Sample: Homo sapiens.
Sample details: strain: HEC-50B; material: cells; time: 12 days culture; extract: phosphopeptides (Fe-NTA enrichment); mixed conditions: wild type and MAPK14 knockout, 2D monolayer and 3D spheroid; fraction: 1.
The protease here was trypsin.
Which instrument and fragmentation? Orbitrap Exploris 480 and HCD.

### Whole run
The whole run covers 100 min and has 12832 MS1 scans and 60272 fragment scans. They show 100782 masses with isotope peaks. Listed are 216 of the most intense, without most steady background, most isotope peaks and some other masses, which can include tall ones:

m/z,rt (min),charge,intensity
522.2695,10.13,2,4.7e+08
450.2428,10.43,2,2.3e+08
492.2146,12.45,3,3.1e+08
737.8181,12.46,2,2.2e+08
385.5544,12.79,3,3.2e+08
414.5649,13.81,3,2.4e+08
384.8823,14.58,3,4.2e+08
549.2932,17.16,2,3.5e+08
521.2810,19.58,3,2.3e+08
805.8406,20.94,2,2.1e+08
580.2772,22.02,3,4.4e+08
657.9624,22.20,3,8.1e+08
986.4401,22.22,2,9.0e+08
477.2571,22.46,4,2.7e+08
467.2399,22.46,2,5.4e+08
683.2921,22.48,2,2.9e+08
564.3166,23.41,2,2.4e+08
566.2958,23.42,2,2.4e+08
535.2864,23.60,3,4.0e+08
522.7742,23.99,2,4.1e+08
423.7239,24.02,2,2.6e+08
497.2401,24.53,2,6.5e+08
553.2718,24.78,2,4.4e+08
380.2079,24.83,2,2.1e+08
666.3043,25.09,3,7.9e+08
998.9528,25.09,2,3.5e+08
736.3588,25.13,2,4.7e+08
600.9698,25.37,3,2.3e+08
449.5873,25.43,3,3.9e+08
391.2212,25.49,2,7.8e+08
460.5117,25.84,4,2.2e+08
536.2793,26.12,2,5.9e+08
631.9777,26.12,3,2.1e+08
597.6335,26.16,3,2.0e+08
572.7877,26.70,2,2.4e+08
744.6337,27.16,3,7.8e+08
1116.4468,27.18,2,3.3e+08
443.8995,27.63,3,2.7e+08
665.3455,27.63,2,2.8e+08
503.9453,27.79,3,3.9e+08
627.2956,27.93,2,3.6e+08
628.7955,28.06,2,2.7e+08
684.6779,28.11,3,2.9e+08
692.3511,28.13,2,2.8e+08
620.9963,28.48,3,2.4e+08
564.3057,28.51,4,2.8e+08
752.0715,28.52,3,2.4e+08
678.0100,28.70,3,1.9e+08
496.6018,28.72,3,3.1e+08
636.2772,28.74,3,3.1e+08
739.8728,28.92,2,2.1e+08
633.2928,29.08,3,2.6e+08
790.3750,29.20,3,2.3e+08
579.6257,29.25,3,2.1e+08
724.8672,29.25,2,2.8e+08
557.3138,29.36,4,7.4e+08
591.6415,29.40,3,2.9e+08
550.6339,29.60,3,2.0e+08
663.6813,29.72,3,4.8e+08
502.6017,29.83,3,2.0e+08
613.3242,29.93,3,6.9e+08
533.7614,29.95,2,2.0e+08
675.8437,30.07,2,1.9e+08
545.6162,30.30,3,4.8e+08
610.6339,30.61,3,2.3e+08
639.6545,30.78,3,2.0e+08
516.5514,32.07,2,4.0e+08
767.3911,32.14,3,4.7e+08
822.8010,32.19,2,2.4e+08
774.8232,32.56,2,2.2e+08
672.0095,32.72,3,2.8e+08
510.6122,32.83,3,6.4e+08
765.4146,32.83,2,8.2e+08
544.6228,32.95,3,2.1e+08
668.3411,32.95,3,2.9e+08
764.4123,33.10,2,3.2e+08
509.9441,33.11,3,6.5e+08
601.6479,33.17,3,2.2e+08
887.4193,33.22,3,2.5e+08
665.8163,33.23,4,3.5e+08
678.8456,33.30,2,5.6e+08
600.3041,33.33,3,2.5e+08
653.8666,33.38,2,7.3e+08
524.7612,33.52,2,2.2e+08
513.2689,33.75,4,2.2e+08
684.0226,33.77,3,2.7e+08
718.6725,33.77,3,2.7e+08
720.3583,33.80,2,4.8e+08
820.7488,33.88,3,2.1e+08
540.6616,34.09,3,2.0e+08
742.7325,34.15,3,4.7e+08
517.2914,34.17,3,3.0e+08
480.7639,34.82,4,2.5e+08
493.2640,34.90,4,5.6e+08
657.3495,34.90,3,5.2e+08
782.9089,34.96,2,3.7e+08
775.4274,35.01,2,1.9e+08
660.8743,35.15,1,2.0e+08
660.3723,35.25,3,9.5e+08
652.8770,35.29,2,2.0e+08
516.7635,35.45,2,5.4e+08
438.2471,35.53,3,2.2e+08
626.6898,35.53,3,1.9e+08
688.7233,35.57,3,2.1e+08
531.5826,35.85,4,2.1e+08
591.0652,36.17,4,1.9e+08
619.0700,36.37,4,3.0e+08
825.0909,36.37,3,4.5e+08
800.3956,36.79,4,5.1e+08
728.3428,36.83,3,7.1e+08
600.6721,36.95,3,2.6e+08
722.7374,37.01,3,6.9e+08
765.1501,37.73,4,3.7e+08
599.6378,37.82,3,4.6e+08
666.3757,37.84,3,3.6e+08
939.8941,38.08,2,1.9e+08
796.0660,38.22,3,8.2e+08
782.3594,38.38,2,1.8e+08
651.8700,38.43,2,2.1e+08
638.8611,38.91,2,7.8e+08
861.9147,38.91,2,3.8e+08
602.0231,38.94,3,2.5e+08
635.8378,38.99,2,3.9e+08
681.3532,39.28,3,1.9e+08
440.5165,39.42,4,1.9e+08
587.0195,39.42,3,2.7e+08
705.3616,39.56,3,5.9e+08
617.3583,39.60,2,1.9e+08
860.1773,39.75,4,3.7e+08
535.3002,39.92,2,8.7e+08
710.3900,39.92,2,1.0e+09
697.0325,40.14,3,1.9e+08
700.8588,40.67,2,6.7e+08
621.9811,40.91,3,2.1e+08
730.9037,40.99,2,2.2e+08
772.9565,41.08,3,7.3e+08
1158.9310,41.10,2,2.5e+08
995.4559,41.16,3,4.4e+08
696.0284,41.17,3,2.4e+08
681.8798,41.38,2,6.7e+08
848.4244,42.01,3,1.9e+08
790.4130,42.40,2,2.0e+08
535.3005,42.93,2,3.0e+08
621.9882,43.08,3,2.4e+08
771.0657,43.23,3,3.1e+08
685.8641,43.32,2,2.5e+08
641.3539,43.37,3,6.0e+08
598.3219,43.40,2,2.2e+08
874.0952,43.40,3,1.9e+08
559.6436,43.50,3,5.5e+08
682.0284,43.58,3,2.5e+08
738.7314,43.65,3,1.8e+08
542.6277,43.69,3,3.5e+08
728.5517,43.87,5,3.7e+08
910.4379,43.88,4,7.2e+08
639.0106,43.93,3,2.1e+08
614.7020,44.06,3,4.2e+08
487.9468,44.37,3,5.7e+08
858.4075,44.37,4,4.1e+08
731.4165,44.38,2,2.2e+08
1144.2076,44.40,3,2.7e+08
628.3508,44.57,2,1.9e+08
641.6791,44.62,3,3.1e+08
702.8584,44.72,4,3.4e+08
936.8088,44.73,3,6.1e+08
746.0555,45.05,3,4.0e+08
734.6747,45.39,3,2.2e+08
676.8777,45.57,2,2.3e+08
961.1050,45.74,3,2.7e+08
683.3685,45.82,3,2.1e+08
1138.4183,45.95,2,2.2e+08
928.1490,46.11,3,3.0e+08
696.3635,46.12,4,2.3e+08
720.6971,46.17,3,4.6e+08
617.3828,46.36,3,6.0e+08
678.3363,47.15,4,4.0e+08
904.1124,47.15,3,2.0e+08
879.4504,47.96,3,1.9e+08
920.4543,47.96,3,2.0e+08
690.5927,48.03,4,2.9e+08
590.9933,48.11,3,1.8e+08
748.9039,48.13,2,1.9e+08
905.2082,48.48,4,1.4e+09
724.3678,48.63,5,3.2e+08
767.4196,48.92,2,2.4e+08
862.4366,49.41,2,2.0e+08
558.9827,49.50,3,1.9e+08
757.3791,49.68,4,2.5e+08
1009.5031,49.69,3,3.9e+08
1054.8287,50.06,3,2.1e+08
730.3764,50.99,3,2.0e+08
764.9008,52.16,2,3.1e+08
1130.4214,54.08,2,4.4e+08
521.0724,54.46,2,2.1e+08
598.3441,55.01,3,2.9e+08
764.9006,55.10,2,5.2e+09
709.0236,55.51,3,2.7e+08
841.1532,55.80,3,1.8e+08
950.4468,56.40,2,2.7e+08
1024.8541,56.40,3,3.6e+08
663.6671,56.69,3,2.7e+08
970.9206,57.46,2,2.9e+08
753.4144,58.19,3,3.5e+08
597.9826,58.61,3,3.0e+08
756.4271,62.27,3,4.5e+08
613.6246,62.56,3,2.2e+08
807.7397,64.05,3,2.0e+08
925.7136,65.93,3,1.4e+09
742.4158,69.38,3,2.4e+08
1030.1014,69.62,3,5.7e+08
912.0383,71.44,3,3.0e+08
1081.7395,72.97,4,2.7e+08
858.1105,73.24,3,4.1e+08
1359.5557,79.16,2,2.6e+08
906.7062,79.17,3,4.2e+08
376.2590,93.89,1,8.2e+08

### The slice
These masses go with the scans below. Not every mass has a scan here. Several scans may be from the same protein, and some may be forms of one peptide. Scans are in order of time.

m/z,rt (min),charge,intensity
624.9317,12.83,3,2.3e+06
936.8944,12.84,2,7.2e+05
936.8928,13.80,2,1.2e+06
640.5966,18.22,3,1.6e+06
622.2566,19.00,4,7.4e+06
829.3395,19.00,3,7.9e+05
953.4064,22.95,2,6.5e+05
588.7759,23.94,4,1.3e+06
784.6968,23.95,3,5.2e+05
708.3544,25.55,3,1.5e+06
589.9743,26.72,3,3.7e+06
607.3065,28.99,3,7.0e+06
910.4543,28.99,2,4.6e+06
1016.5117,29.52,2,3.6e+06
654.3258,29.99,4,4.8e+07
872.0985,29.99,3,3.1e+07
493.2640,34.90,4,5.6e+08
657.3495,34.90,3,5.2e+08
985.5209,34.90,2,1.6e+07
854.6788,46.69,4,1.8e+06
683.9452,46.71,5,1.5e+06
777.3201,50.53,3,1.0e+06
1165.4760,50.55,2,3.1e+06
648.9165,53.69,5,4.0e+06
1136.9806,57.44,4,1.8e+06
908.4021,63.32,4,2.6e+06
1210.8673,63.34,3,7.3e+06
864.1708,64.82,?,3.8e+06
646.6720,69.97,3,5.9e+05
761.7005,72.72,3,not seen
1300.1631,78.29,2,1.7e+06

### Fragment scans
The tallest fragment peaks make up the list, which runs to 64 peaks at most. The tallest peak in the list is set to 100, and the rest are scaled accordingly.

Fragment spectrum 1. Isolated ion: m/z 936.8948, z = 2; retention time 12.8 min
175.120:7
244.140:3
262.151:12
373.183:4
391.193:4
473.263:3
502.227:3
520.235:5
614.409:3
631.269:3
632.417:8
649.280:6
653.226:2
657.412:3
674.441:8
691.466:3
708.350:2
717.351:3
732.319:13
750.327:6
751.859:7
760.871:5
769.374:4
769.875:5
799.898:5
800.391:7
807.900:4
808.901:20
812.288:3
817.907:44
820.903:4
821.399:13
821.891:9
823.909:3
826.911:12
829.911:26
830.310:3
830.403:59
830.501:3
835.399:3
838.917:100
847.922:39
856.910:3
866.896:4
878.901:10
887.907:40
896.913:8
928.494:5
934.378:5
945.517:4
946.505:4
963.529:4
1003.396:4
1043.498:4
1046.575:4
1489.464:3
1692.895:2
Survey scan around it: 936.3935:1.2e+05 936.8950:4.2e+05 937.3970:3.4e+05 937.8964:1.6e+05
Possible sequences:
1. (tmtpro)-GRRS(ph)SDT(ph)EEESR, very likely, 90%
2. (tmtpro)-GRRSS(ph)DT(ph)EEESR, long shot, 5%
The peaks do not settle the modification site.
Source protein: Serine/Arginine-related protein 53 (RSRC1, Q96IZ7)
Ion assignments, assuming the first: 175.120 y1, 244.140 y2-H2O, 262.151 y2, 373.183 y3-H2O, 391.193 y3, 473.263 b6-H3PO4²⁺, 502.227 y4-H2O, 520.235 y4, 631.269 y5-H2O, 649.280 y5, 657.412 b3-NH3, 674.441 b3, 732.319 y6-H3PO4, 812.288 y6-H2O, 830.501 b5-H3PO4, 887.907 p-H3PO4²⁺, 934.378 y8-H3PO4, 945.517 b6-H3PO4, 1043.498 b6

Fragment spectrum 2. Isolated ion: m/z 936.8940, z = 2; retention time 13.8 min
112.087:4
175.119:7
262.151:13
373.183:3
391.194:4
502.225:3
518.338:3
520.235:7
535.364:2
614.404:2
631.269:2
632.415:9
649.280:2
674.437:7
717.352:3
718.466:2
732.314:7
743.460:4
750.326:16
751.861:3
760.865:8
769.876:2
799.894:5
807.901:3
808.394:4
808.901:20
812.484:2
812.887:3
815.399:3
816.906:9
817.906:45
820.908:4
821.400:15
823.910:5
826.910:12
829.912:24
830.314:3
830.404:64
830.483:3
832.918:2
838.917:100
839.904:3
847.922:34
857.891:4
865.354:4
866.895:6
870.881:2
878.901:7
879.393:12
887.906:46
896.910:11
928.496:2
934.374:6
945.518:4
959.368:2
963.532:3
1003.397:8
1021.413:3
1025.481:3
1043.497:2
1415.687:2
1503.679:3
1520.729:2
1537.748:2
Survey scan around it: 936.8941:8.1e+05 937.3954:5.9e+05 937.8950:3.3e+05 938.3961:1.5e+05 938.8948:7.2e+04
The same precursor as scan 1. A modification may sit on another residue here, which would move the fragments between the two sites. Recurring here: scan 1's b3, y1, y2, y3, y4 and y5.
Possible sequences:
1. (tmtpro)-GRRS(ph)S(ph)DTEEESR, likely, 65%
2. (tmtpro)-GRRS(ph)SDT(ph)EEESR, long shot, 35%
The peaks do not settle the modification site.
Source protein: Serine/Arginine-related protein 53 (RSRC1, Q96IZ7)
Ion assignments, assuming the first: 112.087 Imm-R-NH3, 175.119 y1, 262.151 y2, 373.183 y3-H2O, 391.194 y3, 502.225 y4-H2O, 518.338 b2, 520.235 y4, 631.269 y5-H2O, 649.280 y5, 674.437 b3, 732.314 y6-H2O, 743.460 b4-H3PO4, 750.326 y6, 865.354 y7, 887.906 p-H3PO4²⁺, 934.374 y8-H3PO4, 1025.481 b6-H3PO4

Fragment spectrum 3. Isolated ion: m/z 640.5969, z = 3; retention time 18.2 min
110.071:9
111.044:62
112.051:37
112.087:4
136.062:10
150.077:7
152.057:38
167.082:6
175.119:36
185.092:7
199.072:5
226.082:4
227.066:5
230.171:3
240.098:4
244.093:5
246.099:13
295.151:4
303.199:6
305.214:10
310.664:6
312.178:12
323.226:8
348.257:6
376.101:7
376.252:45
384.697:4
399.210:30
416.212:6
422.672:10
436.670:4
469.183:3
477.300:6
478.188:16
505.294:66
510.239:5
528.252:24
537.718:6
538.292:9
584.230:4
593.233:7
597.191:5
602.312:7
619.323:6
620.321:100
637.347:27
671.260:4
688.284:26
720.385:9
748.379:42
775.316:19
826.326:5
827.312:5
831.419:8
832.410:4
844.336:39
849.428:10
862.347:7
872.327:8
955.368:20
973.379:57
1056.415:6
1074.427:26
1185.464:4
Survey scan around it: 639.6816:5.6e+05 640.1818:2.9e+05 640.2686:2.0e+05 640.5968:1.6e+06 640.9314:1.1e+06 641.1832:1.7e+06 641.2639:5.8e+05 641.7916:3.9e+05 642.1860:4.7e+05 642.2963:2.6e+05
Possible sequences:
1. (tmtpro)-AEDQTES(ph)SC(cam)ESHR, near certain, 98%
Source protein: Multiple myeloma tumor-associated protein 2 (MMTAG2, Q9BU76)
Ion assignments: 110.071 Imm-H, 112.087 Imm-R-NH3, 175.119 y1, 244.093 internal DQ, 295.151 y2-NH3, 305.214 tag ion, 312.178 y2, 348.257 a1, 376.252 b1, 399.210 y3, 422.672 y7-H3PO4²⁺, 477.300 a2, 505.294 b2, 510.239 y4-H2O, 528.252 y4, 537.718 y9-H3PO4²⁺, 602.312 b3-H2O, 620.321 b3, 671.260 y5-NH3, 688.284 y5, 720.385 a4, 748.379 b4, 775.316 y6, 831.419 b5-H2O, 844.336 y7-H3PO4, 849.428 b5, 973.379 y8-H3PO4, 1074.427 y9-H3PO4

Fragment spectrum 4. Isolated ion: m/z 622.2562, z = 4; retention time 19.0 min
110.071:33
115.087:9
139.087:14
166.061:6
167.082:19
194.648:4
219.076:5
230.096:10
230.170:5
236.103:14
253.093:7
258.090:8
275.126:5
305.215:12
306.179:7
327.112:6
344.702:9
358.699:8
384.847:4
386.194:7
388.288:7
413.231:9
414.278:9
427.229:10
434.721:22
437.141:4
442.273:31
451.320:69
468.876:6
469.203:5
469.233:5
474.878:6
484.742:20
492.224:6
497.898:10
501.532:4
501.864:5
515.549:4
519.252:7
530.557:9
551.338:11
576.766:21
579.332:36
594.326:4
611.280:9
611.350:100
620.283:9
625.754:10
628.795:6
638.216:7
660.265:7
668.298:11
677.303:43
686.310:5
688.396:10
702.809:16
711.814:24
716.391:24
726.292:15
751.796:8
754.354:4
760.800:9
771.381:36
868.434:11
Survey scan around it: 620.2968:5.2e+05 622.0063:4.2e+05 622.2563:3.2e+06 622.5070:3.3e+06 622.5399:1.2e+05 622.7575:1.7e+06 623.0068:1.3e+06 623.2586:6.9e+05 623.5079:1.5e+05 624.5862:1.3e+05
Possible sequences:
1. (tmtpro)-HHHHDS(ph)DSNS(ph)PC(cam)C(cam)K(tmtpro), near certain, 98%
Source protein: Multiple myeloma tumor-associated protein 2 (MMTAG2, Q9BU76)
Ion assignments: 110.071 Imm-H, 230.096 internal PC(cam)-CO, 253.093 internal HD, 258.090 internal PC(cam), 275.126 internal HH, 305.215 tag ion, 306.179 y2²⁺, 358.699 b3²⁺, 386.194 y3²⁺, 414.278 a1, 427.229 b4²⁺, 434.721 y4²⁺, 442.273 b1, 451.320 y1, 469.233 y5-H3PO4²⁺, 484.742 b5²⁺, 519.252 b6-H3PO4²⁺, 551.338 a2, 576.766 b7-H3PO4²⁺, 579.332 b2, 594.326 y2-NH3, 611.350 y2, 620.283 b8-H3PO4²⁺, 625.754 b7²⁺, 660.265 b8-H2O²⁺, 677.303 b9-H3PO4²⁺, 688.396 a3, 716.391 b3, 726.292 b9²⁺, 754.354 y3-NH3, 760.800 b10-H3PO4²⁺, 771.381 y3, 868.434 y4

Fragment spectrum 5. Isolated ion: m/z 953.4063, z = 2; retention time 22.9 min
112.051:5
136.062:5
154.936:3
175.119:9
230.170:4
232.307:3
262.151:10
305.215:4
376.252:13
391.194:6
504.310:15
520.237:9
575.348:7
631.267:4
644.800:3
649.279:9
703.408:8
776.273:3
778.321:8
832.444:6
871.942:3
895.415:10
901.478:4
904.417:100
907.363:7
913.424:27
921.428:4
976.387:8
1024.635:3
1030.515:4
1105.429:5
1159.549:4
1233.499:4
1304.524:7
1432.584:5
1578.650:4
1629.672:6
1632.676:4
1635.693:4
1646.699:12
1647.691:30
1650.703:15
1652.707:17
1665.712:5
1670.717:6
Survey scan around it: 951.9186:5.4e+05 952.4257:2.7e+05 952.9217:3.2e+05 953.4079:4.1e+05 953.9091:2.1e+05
Possible sequences:
1. (tmtpro)-AQAQES(ph)EEEEESR, near certain, 99%
Source protein: DnaJ homolog subfamily C member 17 (DNAJC17, Q9NVM6)
Ion assignments: 175.119 y1, 262.151 y2, 305.215 tag ion, 376.252 b1, 391.194 y3, 504.310 b2, 520.237 y4, 575.348 b3, 631.267 y5-H2O, 649.279 y5, 703.408 b4, 778.321 y6, 832.444 b5, 901.478 b6-H3PO4, 904.417 p-H3PO4²⁺, 907.363 y7, 976.387 y8-H3PO4, 1030.515 b7-H3PO4, 1105.429 y9-H3PO4, 1159.549 b8-H3PO4, 1304.524 y11-H3PO4, 1432.584 y12-H3PO4

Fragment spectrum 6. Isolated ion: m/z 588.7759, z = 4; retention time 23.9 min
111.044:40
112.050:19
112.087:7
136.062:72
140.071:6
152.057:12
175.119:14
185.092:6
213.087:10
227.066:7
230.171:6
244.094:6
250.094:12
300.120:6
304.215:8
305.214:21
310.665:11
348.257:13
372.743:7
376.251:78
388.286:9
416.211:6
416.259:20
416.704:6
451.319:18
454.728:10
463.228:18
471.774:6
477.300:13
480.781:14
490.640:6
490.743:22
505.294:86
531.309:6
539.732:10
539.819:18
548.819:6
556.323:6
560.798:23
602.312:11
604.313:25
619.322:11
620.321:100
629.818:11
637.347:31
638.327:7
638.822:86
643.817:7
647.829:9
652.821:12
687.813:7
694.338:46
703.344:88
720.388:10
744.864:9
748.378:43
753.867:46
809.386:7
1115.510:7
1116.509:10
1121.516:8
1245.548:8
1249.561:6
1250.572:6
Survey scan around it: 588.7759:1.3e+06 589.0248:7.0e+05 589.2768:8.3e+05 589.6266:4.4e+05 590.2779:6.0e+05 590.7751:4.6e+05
Against scan 3, this peptide measures about 432.31 Da heavier. Recurring here: scan 3's b1, b2, b3 and b4.
Possible sequences:
1. (tmtpro)-AEDQTES(ph)SC(cam)ESHRK(tmtpro), very likely, 85%
2. (tmtpro)-AEDQTESS(ph)C(cam)ESHRK(tmtpro), long shot, 10%
The peaks do not settle the modification site.
Source protein: Multiple myeloma tumor-associated protein 2 (MMTAG2, Q9BU76)
Ion assignments, assuming the first: 112.087 Imm-R-NH3, 244.094 internal DQ, 304.215 y2²⁺, 305.214 tag ion, 348.257 a1, 372.743 y3²⁺, 376.251 b1, 416.259 y4²⁺, 451.319 y1, 471.774 y5-H2O²⁺, 477.300 a2, 480.781 y5²⁺, 505.294 b2, 560.798 y6²⁺, 602.312 b3-H2O, 604.313 y7²⁺, 620.321 b3, 638.822 y8-H3PO4²⁺, 687.813 y8²⁺, 703.344 y9-H3PO4²⁺, 720.388 a4, 748.378 b4, 753.867 y10-H3PO4²⁺

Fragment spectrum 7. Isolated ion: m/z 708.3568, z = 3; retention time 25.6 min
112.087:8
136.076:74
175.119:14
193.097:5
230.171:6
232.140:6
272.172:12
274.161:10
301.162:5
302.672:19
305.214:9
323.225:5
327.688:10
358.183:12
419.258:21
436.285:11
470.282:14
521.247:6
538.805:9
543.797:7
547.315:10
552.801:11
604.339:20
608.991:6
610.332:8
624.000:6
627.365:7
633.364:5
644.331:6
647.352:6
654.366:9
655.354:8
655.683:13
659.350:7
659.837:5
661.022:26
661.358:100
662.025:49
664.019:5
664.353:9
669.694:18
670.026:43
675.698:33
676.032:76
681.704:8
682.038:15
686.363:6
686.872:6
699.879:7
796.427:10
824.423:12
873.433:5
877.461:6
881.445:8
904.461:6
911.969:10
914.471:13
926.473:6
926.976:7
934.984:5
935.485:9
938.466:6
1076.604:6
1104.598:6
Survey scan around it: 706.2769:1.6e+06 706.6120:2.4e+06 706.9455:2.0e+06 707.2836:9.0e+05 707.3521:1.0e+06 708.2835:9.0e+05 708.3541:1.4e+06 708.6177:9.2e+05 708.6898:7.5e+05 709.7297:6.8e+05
Possible sequences:
1. (tmtpro)-RPAEATSSPTS(ph)PERPR, likely, 80%
2. (tmtpro)-RPAEATSSPT(ph)SPERPR, long shot, 5%
The peaks do not settle the modification site.
Source protein: Multiple myeloma tumor-associated protein 2 (MMTAG2, Q9BU76)
Ion assignments, assuming the first: 112.087 Imm-R-NH3, 175.119 y1, 272.172 y2, 305.214 tag ion, 327.688 y5²⁺, 543.797 b8-H2O²⁺, 552.801 b8²⁺, 654.366 y5, 675.698 p-H3PO4³⁺, 676.032 p-H3PO4³⁺ M+1, 686.363 b11-H3PO4²⁺, 877.461 b14-H3PO4²⁺, 1076.604 a8, 1104.598 b8

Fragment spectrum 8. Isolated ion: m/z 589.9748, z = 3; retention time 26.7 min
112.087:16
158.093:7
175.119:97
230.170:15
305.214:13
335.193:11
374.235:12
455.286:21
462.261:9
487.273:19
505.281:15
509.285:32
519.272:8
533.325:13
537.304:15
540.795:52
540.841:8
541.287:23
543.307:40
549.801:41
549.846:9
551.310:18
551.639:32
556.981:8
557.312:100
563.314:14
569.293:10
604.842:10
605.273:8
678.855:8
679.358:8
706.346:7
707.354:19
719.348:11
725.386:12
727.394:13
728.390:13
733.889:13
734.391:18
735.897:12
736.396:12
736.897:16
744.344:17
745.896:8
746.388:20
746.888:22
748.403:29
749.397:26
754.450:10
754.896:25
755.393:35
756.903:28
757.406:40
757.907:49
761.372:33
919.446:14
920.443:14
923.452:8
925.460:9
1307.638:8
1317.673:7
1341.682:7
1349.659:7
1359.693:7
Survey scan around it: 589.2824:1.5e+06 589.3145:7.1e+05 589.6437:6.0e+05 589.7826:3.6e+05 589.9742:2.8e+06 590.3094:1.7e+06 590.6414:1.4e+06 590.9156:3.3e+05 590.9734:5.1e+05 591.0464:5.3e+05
Possible sequences:
1. (tmtpro)-GK(tmtpro)DS(ph)TEMRR, long shot, 25%
2. (tmtpro)-GK(tmtpro)DST(ph)EMRR, long shot, 20%
The peaks do not settle the modification site.
Source protein: Importin subunit alpha-1 (KPNA2, P52292), if the peptide is right
Ion assignments, assuming the first: 112.087 Imm-R-NH3, 158.093 y1-NH3, 175.119 y1, 305.214 tag ion, 455.286 b3²⁺, 462.261 y3, 557.312 p-H3PO4³⁺, 604.842 b6-H3PO4²⁺, 719.348 b7²⁺, 748.403 b8-H3PO4²⁺, 761.372 y6-H3PO4

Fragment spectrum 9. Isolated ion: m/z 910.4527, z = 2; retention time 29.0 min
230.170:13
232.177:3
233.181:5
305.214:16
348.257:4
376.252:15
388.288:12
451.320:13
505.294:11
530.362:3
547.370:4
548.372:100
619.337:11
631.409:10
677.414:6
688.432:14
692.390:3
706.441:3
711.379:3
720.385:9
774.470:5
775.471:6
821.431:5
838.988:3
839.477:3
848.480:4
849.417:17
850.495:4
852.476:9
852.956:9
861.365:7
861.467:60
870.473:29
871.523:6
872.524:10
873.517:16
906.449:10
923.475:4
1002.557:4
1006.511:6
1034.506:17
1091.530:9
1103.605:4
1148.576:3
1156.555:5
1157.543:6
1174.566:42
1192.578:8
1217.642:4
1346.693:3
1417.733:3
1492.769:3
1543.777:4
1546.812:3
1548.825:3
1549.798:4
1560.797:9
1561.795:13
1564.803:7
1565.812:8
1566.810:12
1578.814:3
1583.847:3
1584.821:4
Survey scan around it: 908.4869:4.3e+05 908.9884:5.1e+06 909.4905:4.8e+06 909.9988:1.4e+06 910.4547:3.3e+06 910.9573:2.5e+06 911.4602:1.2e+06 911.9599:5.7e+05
Possible sequences:
1. (tmtpro)-AENTEGQGT(ph)PK(tmtpro), very likely, 90%
Source protein: DnaJ homolog subfamily C member 17 (DNAJC17, Q9NVM6)
Ion assignments: 305.214 tag ion, 348.257 a1, 376.252 b1, 451.320 y1, 505.294 b2, 530.362 y2-H2O, 548.372 y2, 619.337 b3, 631.409 y3-H3PO4, 688.432 y4-H3PO4, 692.390 a4, 711.379 y3-H2O, 720.385 b4, 861.467 p-H3PO4²⁺, 873.517 y6-H3PO4, 906.449 b6, 1002.557 y7-H3PO4, 1006.511 a7, 1034.506 b7, 1091.530 b8, 1103.605 y8-H3PO4, 1174.566 b9-H3PO4, 1217.642 y9-H3PO4, 1346.693 y10-H3PO4

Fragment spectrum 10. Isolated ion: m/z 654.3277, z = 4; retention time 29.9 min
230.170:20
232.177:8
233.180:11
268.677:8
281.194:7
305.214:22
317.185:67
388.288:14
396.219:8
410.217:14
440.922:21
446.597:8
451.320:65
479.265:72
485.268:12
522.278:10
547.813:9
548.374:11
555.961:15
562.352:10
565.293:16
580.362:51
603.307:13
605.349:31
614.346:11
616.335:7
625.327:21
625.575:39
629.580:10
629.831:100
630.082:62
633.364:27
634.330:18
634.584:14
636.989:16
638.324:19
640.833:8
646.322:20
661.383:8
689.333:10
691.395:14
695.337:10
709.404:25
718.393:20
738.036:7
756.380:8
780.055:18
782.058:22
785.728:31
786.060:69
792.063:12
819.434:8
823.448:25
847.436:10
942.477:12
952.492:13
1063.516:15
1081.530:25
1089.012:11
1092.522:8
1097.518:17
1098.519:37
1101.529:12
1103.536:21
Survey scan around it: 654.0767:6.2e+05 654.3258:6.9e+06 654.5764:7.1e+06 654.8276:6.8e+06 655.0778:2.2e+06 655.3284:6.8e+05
Possible sequences:
1. (tmtpro)-RGDGEK(tmtpro)S(ph)DEENEEK(tmtpro), near certain, 99%
Source protein: DNA-directed RNA polymerase III subunit RPC7 (POLR3G, O15318)
Ion assignments: 305.214 tag ion, 317.185 b3²⁺, 410.217 b5²⁺, 451.320 y1, 562.352 y2-H2O, 580.362 y2, 616.335 b3-NH3, 629.831 p-H3PO4⁴⁺, 630.082 p-H3PO4⁴⁺ M+1, 633.364 b3, 691.395 y3-H2O, 709.404 y3, 718.393 b8-H3PO4²⁺, 819.434 b5, 823.448 y4, 847.436 b10-H3PO4²⁺, 942.477 y11-H3PO4²⁺, 952.492 y5, 1063.516 y6-H2O, 1081.530 y6

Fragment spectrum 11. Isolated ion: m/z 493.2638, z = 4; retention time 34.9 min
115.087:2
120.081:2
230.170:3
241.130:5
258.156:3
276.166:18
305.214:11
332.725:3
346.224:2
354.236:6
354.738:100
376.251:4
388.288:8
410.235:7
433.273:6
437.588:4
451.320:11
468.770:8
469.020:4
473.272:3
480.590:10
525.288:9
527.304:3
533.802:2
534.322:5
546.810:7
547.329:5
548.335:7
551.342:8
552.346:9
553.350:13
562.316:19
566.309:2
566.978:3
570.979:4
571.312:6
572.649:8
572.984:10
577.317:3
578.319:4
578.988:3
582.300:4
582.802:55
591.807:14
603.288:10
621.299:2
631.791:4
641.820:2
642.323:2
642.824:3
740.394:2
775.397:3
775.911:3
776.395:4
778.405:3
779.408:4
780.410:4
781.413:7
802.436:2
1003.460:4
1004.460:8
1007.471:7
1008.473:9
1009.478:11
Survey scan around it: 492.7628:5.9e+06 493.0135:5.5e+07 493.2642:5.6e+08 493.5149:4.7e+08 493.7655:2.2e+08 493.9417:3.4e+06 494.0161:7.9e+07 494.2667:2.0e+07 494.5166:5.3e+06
Possible sequences:
1. (tmtpro)-AGETRFT(ph)DTRK(tmtpro), near certain, 99%
Source protein: Elongation factor 2 (EEF2, P13639)
Ion assignments: 120.081 Imm-F, 258.156 internal TR, 305.214 tag ion, 346.224 y3-NH3²⁺, 354.738 y3²⁺, 376.251 b1, 410.235 b5²⁺, 433.273 b2, 451.320 y1, 468.770 p-H3PO4⁴⁺, 469.020 p-H3PO4⁴⁺ M+1, 525.288 b7-H3PO4²⁺, 527.304 y6-H3PO4²⁺, 534.322 a3, 562.316 b3, 582.802 b8-H3PO4²⁺, 631.791 b8²⁺, 802.436 b5-NH3

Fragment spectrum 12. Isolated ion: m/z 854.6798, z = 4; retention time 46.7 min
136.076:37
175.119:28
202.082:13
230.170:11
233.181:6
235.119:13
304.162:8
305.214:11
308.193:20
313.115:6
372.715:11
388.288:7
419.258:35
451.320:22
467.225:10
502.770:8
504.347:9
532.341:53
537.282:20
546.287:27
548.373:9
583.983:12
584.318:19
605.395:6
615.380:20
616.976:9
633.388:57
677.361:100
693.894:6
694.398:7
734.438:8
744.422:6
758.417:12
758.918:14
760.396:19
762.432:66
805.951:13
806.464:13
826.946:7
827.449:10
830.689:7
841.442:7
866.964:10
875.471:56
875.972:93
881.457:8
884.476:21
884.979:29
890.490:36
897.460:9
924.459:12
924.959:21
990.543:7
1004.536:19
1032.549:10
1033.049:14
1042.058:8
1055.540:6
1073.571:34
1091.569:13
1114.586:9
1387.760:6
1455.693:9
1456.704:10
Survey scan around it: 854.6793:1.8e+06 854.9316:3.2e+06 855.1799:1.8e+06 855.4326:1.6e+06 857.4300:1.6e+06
Possible sequences:
1. (tmtpro)-NLTEQNSYSNIPHEGK(tmtpro)HT(ph)PLYER, near certain, 99%
Source protein: Constitutive coactivator of PPAR-gamma-like protein 1 (FAM120A, Q9NZB2) (or a close relative)
Ion assignments: 136.076 Imm-Y, 175.119 y1, 202.082 internal NS, 235.119 internal PH, 304.162 y2, 305.214 tag ion, 419.258 b1, 467.225 y3, 504.347 a2, 532.341 b2, 605.395 a3, 615.380 b3-H2O, 633.388 b3, 677.361 y5, 693.894 y9-H3PO4²⁺, 694.398 y9-H3PO4²⁺ M+1, 734.438 a4, 744.422 b4-H2O, 758.417 y10-H3PO4²⁺, 758.918 y10-H3PO4²⁺ M+1, 760.396 y6-H3PO4, 762.432 b4, 826.946 y11-H3PO4²⁺, 827.449 y11-H3PO4²⁺ M+1, 875.471 y12-H3PO4²⁺, 875.972 y12-H3PO4²⁺ M+1, 890.490 b5, 897.460 y7-H3PO4, 924.459 y12²⁺, 924.959 y12²⁺ M+1, 990.543 internal PHEGK(tmtpro)H, 1004.536 b6, 1032.549 y15-H3PO4²⁺, 1033.049 y15-H3PO4²⁺ M+1, 1091.569 b7, 1455.693 b10, 1456.704 b10 M+1

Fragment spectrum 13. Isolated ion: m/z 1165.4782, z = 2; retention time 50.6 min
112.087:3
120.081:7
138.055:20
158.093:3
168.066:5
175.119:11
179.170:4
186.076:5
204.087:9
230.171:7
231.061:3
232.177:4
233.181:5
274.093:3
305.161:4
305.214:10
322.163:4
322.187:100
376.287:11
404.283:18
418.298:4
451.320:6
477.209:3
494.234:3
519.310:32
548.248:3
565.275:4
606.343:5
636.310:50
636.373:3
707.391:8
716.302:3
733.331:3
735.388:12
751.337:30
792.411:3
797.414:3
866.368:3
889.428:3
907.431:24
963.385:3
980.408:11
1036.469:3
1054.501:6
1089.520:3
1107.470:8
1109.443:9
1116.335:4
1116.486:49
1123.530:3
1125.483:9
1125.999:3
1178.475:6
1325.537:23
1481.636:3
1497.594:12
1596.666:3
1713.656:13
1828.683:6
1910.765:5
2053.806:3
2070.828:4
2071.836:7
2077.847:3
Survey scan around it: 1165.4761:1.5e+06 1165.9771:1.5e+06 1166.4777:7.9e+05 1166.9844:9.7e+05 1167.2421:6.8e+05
Possible sequences:
1. (tmtpro)-VDSEGDFS(ph)ENDDAAGDFR, near certain, 99%
Source protein: A-kinase anchor protein 8 (AKAP8, O43823)
Ion assignments: 112.087 Imm-R-NH3, 120.081 Imm-F, 158.093 y1-NH3, 175.119 y1, 231.061 internal DD, 305.161 y2-NH3, 305.214 tag ion, 322.187 y2, 376.287 a1, 404.283 b1, 477.209 y4-NH3, 494.234 y4, 519.310 b2, 548.248 y5-NH3, 565.275 y5, 606.343 b3, 636.310 y6, 707.391 a4, 733.331 y7-H2O, 735.388 b4, 751.337 y7, 792.411 b5, 866.368 y8, 889.428 b6-H2O, 907.431 b6, 963.385 y9-NH3, 980.408 y9, 1054.501 b7, 1109.443 y10, 1116.486 p-H3PO4²⁺, 1123.530 b8-H3PO4, 1178.475 y11-H3PO4, 1325.537 y12-H3PO4, 1481.636 b11-H3PO4, 1497.594 y14-H3PO4, 1596.666 b12-H3PO4, 1713.656 y16-H3PO4, 1828.683 y17-H3PO4

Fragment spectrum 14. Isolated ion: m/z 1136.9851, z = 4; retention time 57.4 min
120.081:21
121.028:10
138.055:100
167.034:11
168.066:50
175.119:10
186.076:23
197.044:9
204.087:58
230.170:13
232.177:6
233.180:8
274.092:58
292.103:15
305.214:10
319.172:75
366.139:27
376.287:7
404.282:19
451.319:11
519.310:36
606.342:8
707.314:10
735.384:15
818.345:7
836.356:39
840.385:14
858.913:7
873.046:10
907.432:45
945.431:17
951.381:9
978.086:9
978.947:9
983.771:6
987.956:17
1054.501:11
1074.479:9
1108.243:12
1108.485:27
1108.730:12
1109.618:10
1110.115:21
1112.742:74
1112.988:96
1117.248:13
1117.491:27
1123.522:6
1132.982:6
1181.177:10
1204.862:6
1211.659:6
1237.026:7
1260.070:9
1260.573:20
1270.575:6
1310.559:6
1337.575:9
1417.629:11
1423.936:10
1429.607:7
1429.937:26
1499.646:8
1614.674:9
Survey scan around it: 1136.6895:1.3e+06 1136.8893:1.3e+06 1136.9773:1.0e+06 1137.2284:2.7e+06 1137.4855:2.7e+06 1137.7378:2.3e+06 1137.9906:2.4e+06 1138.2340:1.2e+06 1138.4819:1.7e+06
Relative to scan 13, this peptide measures about 2214.97 Da heavier. Shared peaks include scan 13's b1, b2, b3, b4, b6, b7 and y1.
Possible sequences:
1. (tmtpro)-VDSEGDFSENDDAAGDFRS(ph)GDEEFK(tmtpro)GEDELC(cam)DSGR, near certain, 99%
Source protein: A-kinase anchor protein 8 (AKAP8, O43823)
Ion assignments: 120.081 Imm-F, 175.119 y1, 305.214 tag ion, 319.172 y3, 376.287 a1, 404.282 b1, 519.310 b2, 606.342 b3, 707.314 y6, 735.384 b4, 818.345 y7-H2O, 836.356 y7, 858.913 y12²⁺, 873.046 y19³⁺, 907.432 b6, 951.381 y8, 978.947 y14-H2O²⁺, 987.956 y14²⁺, 1054.501 b7, 1108.485 y17-H3PO4²⁺, 1123.522 b8-H2O, 1237.026 b21-H3PO4²⁺, 1260.070 y19-H3PO4²⁺, 1260.573 y19-H3PO4²⁺ M+1, 1270.575 b9, 1499.646 b11, 1614.674 b12

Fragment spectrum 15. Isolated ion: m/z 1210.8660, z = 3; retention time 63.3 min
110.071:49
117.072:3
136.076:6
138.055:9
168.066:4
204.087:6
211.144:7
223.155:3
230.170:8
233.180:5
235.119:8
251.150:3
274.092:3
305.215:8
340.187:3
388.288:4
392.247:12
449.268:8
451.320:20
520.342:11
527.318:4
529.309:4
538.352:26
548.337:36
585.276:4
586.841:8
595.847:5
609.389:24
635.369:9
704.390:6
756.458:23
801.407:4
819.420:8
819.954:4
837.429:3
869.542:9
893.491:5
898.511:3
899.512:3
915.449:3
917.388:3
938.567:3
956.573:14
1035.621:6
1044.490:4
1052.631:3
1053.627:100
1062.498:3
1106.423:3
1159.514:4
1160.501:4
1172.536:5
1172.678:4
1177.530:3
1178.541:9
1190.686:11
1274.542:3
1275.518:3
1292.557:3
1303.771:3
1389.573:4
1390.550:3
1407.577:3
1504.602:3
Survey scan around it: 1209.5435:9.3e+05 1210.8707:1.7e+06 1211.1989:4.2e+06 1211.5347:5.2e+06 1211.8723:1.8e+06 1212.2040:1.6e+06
Possible sequences:
1. (tmtpro)-SGVSS(ph)DNEDDDDEEDGNYLHPSLFASK(tmtpro), very likely, 95%
Source protein: Splicing factor, suppressor of white-apricot homolog (SFSWAP, Q12872)
Ion assignments: 110.071 Imm-H, 136.076 Imm-Y, 223.155 internal LH-CO, 235.119 internal HP, 251.150 internal LH, 305.215 tag ion, 392.247 b1, 449.268 b2, 451.320 y1, 520.342 a3, 527.318 y7²⁺, 538.352 y2, 548.337 b3, 586.841 y8-H2O²⁺, 595.847 y8²⁺, 609.389 y3, 635.369 b4, 704.390 b5-H3PO4, 756.458 y4, 819.420 b6-H3PO4, 869.542 y5, 917.388 b6, 938.567 y6-H2O, 956.573 y6, 1035.621 y7-H2O, 1053.627 y7, 1062.498 b8-H3PO4, 1172.678 y8-H2O, 1177.530 b9-H3PO4, 1178.541 y18²⁺, 1190.686 y8, 1275.518 b9, 1292.557 b10-H3PO4, 1303.771 y9, 1407.577 b11-H3PO4

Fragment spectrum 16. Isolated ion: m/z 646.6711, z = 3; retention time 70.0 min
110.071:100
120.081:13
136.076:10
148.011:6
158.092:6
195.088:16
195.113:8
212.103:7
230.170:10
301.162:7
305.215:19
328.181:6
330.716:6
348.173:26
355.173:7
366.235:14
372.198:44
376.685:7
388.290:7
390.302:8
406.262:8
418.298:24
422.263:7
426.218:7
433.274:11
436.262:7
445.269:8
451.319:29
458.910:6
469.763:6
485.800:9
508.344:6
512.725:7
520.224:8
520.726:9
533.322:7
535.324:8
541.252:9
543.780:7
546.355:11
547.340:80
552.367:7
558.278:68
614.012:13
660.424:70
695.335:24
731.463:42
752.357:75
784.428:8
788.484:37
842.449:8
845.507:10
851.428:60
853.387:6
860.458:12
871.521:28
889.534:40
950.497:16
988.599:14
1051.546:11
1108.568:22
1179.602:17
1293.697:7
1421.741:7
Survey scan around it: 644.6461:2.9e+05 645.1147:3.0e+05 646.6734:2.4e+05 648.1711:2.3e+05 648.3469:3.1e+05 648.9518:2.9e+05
Possible sequences:
1. (tmtpro)-LEIAGTVVGHWAGS(ph)R isolated at M+1, near certain, 99%
Source protein: Constitutive coactivator of PPAR-gamma-like protein 1 (FAM120A, Q9NZB2)
Ion assignments: 110.071 Imm-H, 158.092 y1-NH3, 195.088 internal GH, 301.162 y3-H3PO4, 305.215 tag ion, 348.173 y6-H3PO4²⁺, 372.198 y4-H3PO4, 376.685 y7-H3PO4²⁺, 390.302 a1, 418.298 b1, 426.218 y8-H3PO4²⁺, 547.340 b2, 558.278 y5-H3PO4, 660.424 b3, 695.335 y6-H3PO4, 731.463 b4, 752.357 y7-H3PO4, 788.484 b5, 851.428 y8-H3PO4, 871.521 b6-H2O, 889.534 b6, 950.497 y9-H3PO4, 988.599 b7, 1051.546 y10-H3PO4, 1108.568 y11-H3PO4, 1179.602 y12-H3PO4

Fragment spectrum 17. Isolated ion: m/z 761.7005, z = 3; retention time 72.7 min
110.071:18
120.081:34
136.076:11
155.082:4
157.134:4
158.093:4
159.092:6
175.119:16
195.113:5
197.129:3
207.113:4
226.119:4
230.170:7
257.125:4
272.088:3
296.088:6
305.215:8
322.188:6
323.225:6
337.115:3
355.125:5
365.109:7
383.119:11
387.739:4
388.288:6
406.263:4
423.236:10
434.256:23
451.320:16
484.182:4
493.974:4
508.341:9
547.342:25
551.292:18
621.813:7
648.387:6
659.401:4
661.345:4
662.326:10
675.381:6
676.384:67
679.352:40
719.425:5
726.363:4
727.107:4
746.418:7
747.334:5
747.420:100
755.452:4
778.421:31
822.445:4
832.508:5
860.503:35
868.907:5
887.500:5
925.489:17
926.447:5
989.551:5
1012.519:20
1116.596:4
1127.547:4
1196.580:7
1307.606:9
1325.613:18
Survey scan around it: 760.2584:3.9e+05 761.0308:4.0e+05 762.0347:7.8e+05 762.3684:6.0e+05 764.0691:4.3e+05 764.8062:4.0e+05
Possible sequences:
1. (tmtpro)-EIEAIES(ph)DSFVQQTFR, near certain, 99%
Source protein: Serine/Arginine-related protein 53 (RSRC1, Q96IZ7)
Ion assignments: 120.081 Imm-F, 158.093 y1-NH3, 175.119 y1, 257.125 internal QQ, 305.215 tag ion, 322.188 y2, 406.263 a1, 423.236 y3, 434.256 b1, 547.342 b2, 551.292 y4, 648.387 a3, 661.345 y5-H2O, 662.326 y5-NH3, 676.384 b3, 679.352 y5, 719.425 a4, 747.420 b4, 778.421 y6, 832.508 a5, 860.503 b5, 925.489 y7, 989.551 b6, 1012.519 y8, 1127.547 y9, 1196.580 y10-H3PO4, 1325.613 y11-H3PO4

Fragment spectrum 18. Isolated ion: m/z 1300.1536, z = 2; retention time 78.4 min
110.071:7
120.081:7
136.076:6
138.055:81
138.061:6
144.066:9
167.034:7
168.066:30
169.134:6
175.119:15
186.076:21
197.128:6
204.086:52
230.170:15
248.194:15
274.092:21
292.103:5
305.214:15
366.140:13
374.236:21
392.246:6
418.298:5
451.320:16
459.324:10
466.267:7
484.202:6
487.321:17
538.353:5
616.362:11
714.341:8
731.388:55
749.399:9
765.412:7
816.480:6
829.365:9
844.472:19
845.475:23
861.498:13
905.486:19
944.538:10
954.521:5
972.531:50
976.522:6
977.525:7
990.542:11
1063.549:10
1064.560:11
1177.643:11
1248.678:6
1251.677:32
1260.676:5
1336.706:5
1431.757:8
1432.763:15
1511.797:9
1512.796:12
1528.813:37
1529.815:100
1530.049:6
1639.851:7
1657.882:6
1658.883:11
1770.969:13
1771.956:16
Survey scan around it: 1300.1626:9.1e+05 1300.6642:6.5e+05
Possible sequences:
1. (tmtpro)-S(ph)IEDLQPPSALSAPFTNSLAR isolated at M+1, very likely, 90%
Source protein: Formin-like protein 3 (FMNL3, Q8IVF7)
Ion assignments: 120.081 Imm-F, 175.119 y1, 305.214 tag ion, 466.267 internal PPSAL, 487.321 b2-H3PO4, 616.362 b3-H3PO4, 714.341 b3, 731.388 b4-H3PO4, 829.365 b4, 844.472 b5-H3PO4, 845.475 b5-H3PO4 M+1, 905.486 y8, 972.531 b6-H3PO4, 976.522 y9, 977.525 y9 M+1, 1063.549 y10, 1064.560 y10 M+1, 1431.757 y14, 1432.763 y14 M+1, 1511.797 y15-NH3, 1512.796 y15-NH3 M+1, 1528.813 y15, 1529.815 y15 M+1, 1639.851 y16-NH3

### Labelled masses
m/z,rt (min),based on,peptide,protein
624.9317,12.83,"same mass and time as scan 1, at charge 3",(tmtpro)-GRRS(ph)SDT(ph)EEESR (site uncertain),RSRC1
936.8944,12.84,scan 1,(tmtpro)-GRRS(ph)SDT(ph)EEESR (site uncertain),RSRC1
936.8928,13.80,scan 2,(tmtpro)-GRRS(ph)S(ph)DTEEESR (site uncertain),RSRC1
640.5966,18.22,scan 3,(tmtpro)-AEDQTES(ph)SC(cam)ESHR,MMTAG2
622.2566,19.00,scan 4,(tmtpro)-HHHHDS(ph)DSNS(ph)PC(cam)C(cam)K(tmtpro),MMTAG2
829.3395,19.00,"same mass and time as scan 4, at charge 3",(tmtpro)-HHHHDS(ph)DSNS(ph)PC(cam)C(cam)K(tmtpro),MMTAG2
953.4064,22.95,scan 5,(tmtpro)-AQAQES(ph)EEEEESR,DNAJC17
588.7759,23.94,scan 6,(tmtpro)-AEDQTES(ph)SC(cam)ESHRK(tmtpro) (site uncertain),MMTAG2
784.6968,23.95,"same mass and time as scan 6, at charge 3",(tmtpro)-AEDQTES(ph)SC(cam)ESHRK(tmtpro) (site uncertain),MMTAG2
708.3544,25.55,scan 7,(tmtpro)-RPAEATSSPTS(ph)PERPR (site uncertain),MMTAG2
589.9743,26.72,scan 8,(tmtpro)-GK(tmtpro)DS(ph)TEMRR (only a guess),"KPNA2, if the peptide is right"
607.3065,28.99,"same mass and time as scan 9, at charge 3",(tmtpro)-AENTEGQGT(ph)PK(tmtpro),DNAJC17
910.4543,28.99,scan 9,(tmtpro)-AENTEGQGT(ph)PK(tmtpro),DNAJC17
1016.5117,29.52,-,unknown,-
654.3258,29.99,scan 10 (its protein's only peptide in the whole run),(tmtpro)-RGDGEK(tmtpro)S(ph)DEENEEK(tmtpro),POLR3G (rests on one peptide)
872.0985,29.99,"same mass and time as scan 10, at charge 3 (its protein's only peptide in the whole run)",(tmtpro)-RGDGEK(tmtpro)S(ph)DEENEEK(tmtpro),POLR3G (rests on one peptide)
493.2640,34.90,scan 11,(tmtpro)-AGETRFT(ph)DTRK(tmtpro),EEF2
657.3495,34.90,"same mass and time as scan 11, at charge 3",(tmtpro)-AGETRFT(ph)DTRK(tmtpro),EEF2
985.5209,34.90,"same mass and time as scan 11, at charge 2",(tmtpro)-AGETRFT(ph)DTRK(tmtpro),EEF2
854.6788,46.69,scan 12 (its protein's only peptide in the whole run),(tmtpro)-NLTEQNSYSNIPHEGK(tmtpro)HT(ph)PLYER,FAM120A (or a close relative) (rests on one peptide)
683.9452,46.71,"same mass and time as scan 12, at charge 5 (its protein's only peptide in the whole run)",(tmtpro)-NLTEQNSYSNIPHEGK(tmtpro)HT(ph)PLYER,FAM120A (or a close relative) (rests on one peptide)
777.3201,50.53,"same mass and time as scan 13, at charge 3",(tmtpro)-VDSEGDFS(ph)ENDDAAGDFR,AKAP8
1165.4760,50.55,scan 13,(tmtpro)-VDSEGDFS(ph)ENDDAAGDFR,AKAP8
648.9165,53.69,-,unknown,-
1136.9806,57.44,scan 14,(tmtpro)-VDSEGDFSENDDAAGDFRS(ph)GDEEFK(tmtpro)GEDELC(cam)DSGR,AKAP8
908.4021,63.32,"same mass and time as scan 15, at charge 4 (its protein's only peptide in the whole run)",(tmtpro)-SGVSS(ph)DNEDDDDEEDGNYLHPSLFASK(tmtpro),SFSWAP (rests on one peptide)
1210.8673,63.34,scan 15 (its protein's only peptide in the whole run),(tmtpro)-SGVSS(ph)DNEDDDDEEDGNYLHPSLFASK(tmtpro),SFSWAP (rests on one peptide)
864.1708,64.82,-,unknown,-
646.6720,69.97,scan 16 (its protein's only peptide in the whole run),(tmtpro)-LEIAGTVVGHWAGS(ph)R isolated at M+1,FAM120A (rests on one peptide)
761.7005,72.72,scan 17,(tmtpro)-EIEAIES(ph)DSFVQQTFR,RSRC1
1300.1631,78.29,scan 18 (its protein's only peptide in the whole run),(tmtpro)-S(ph)IEDLQPPSALSAPFTNSLAR isolated at M+1,FMNL3 (rests on one peptide)

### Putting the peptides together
- Scans 1, 2 and 17: 2 peptides of Serine/Arginine-related protein 53 (RSRC1, Q96IZ7). These scans cover residues 2-13 and 231-246 of its 334 residues.
- Scans 3, 4, 6 and 7: 4 peptides of Multiple myeloma tumor-associated protein 2 (MMTAG2, Q9BU76). These scans cover residues 171-184 and 210-239 of its 263 residues.
- Scans 5 and 9: 2 peptides of DnaJ homolog subfamily C member 17 (DNAJC17, Q9NVM6). These scans cover residues 107-119 and 162-172 of its 304 residues.
- Scans 12 and 16: 2 peptides of Constitutive coactivator of PPAR-gamma-like protein 1 (FAM120A, Q9NZB2). These scans cover residues 411-433 and 947-961 of its 1118 residues. 1 of the peptides could also come from a close relative.
- Scans 13 and 14: 2 peptides of A-kinase anchor protein 8 (AKAP8, O43823). These scans cover residues 321-355 of its 692 residues.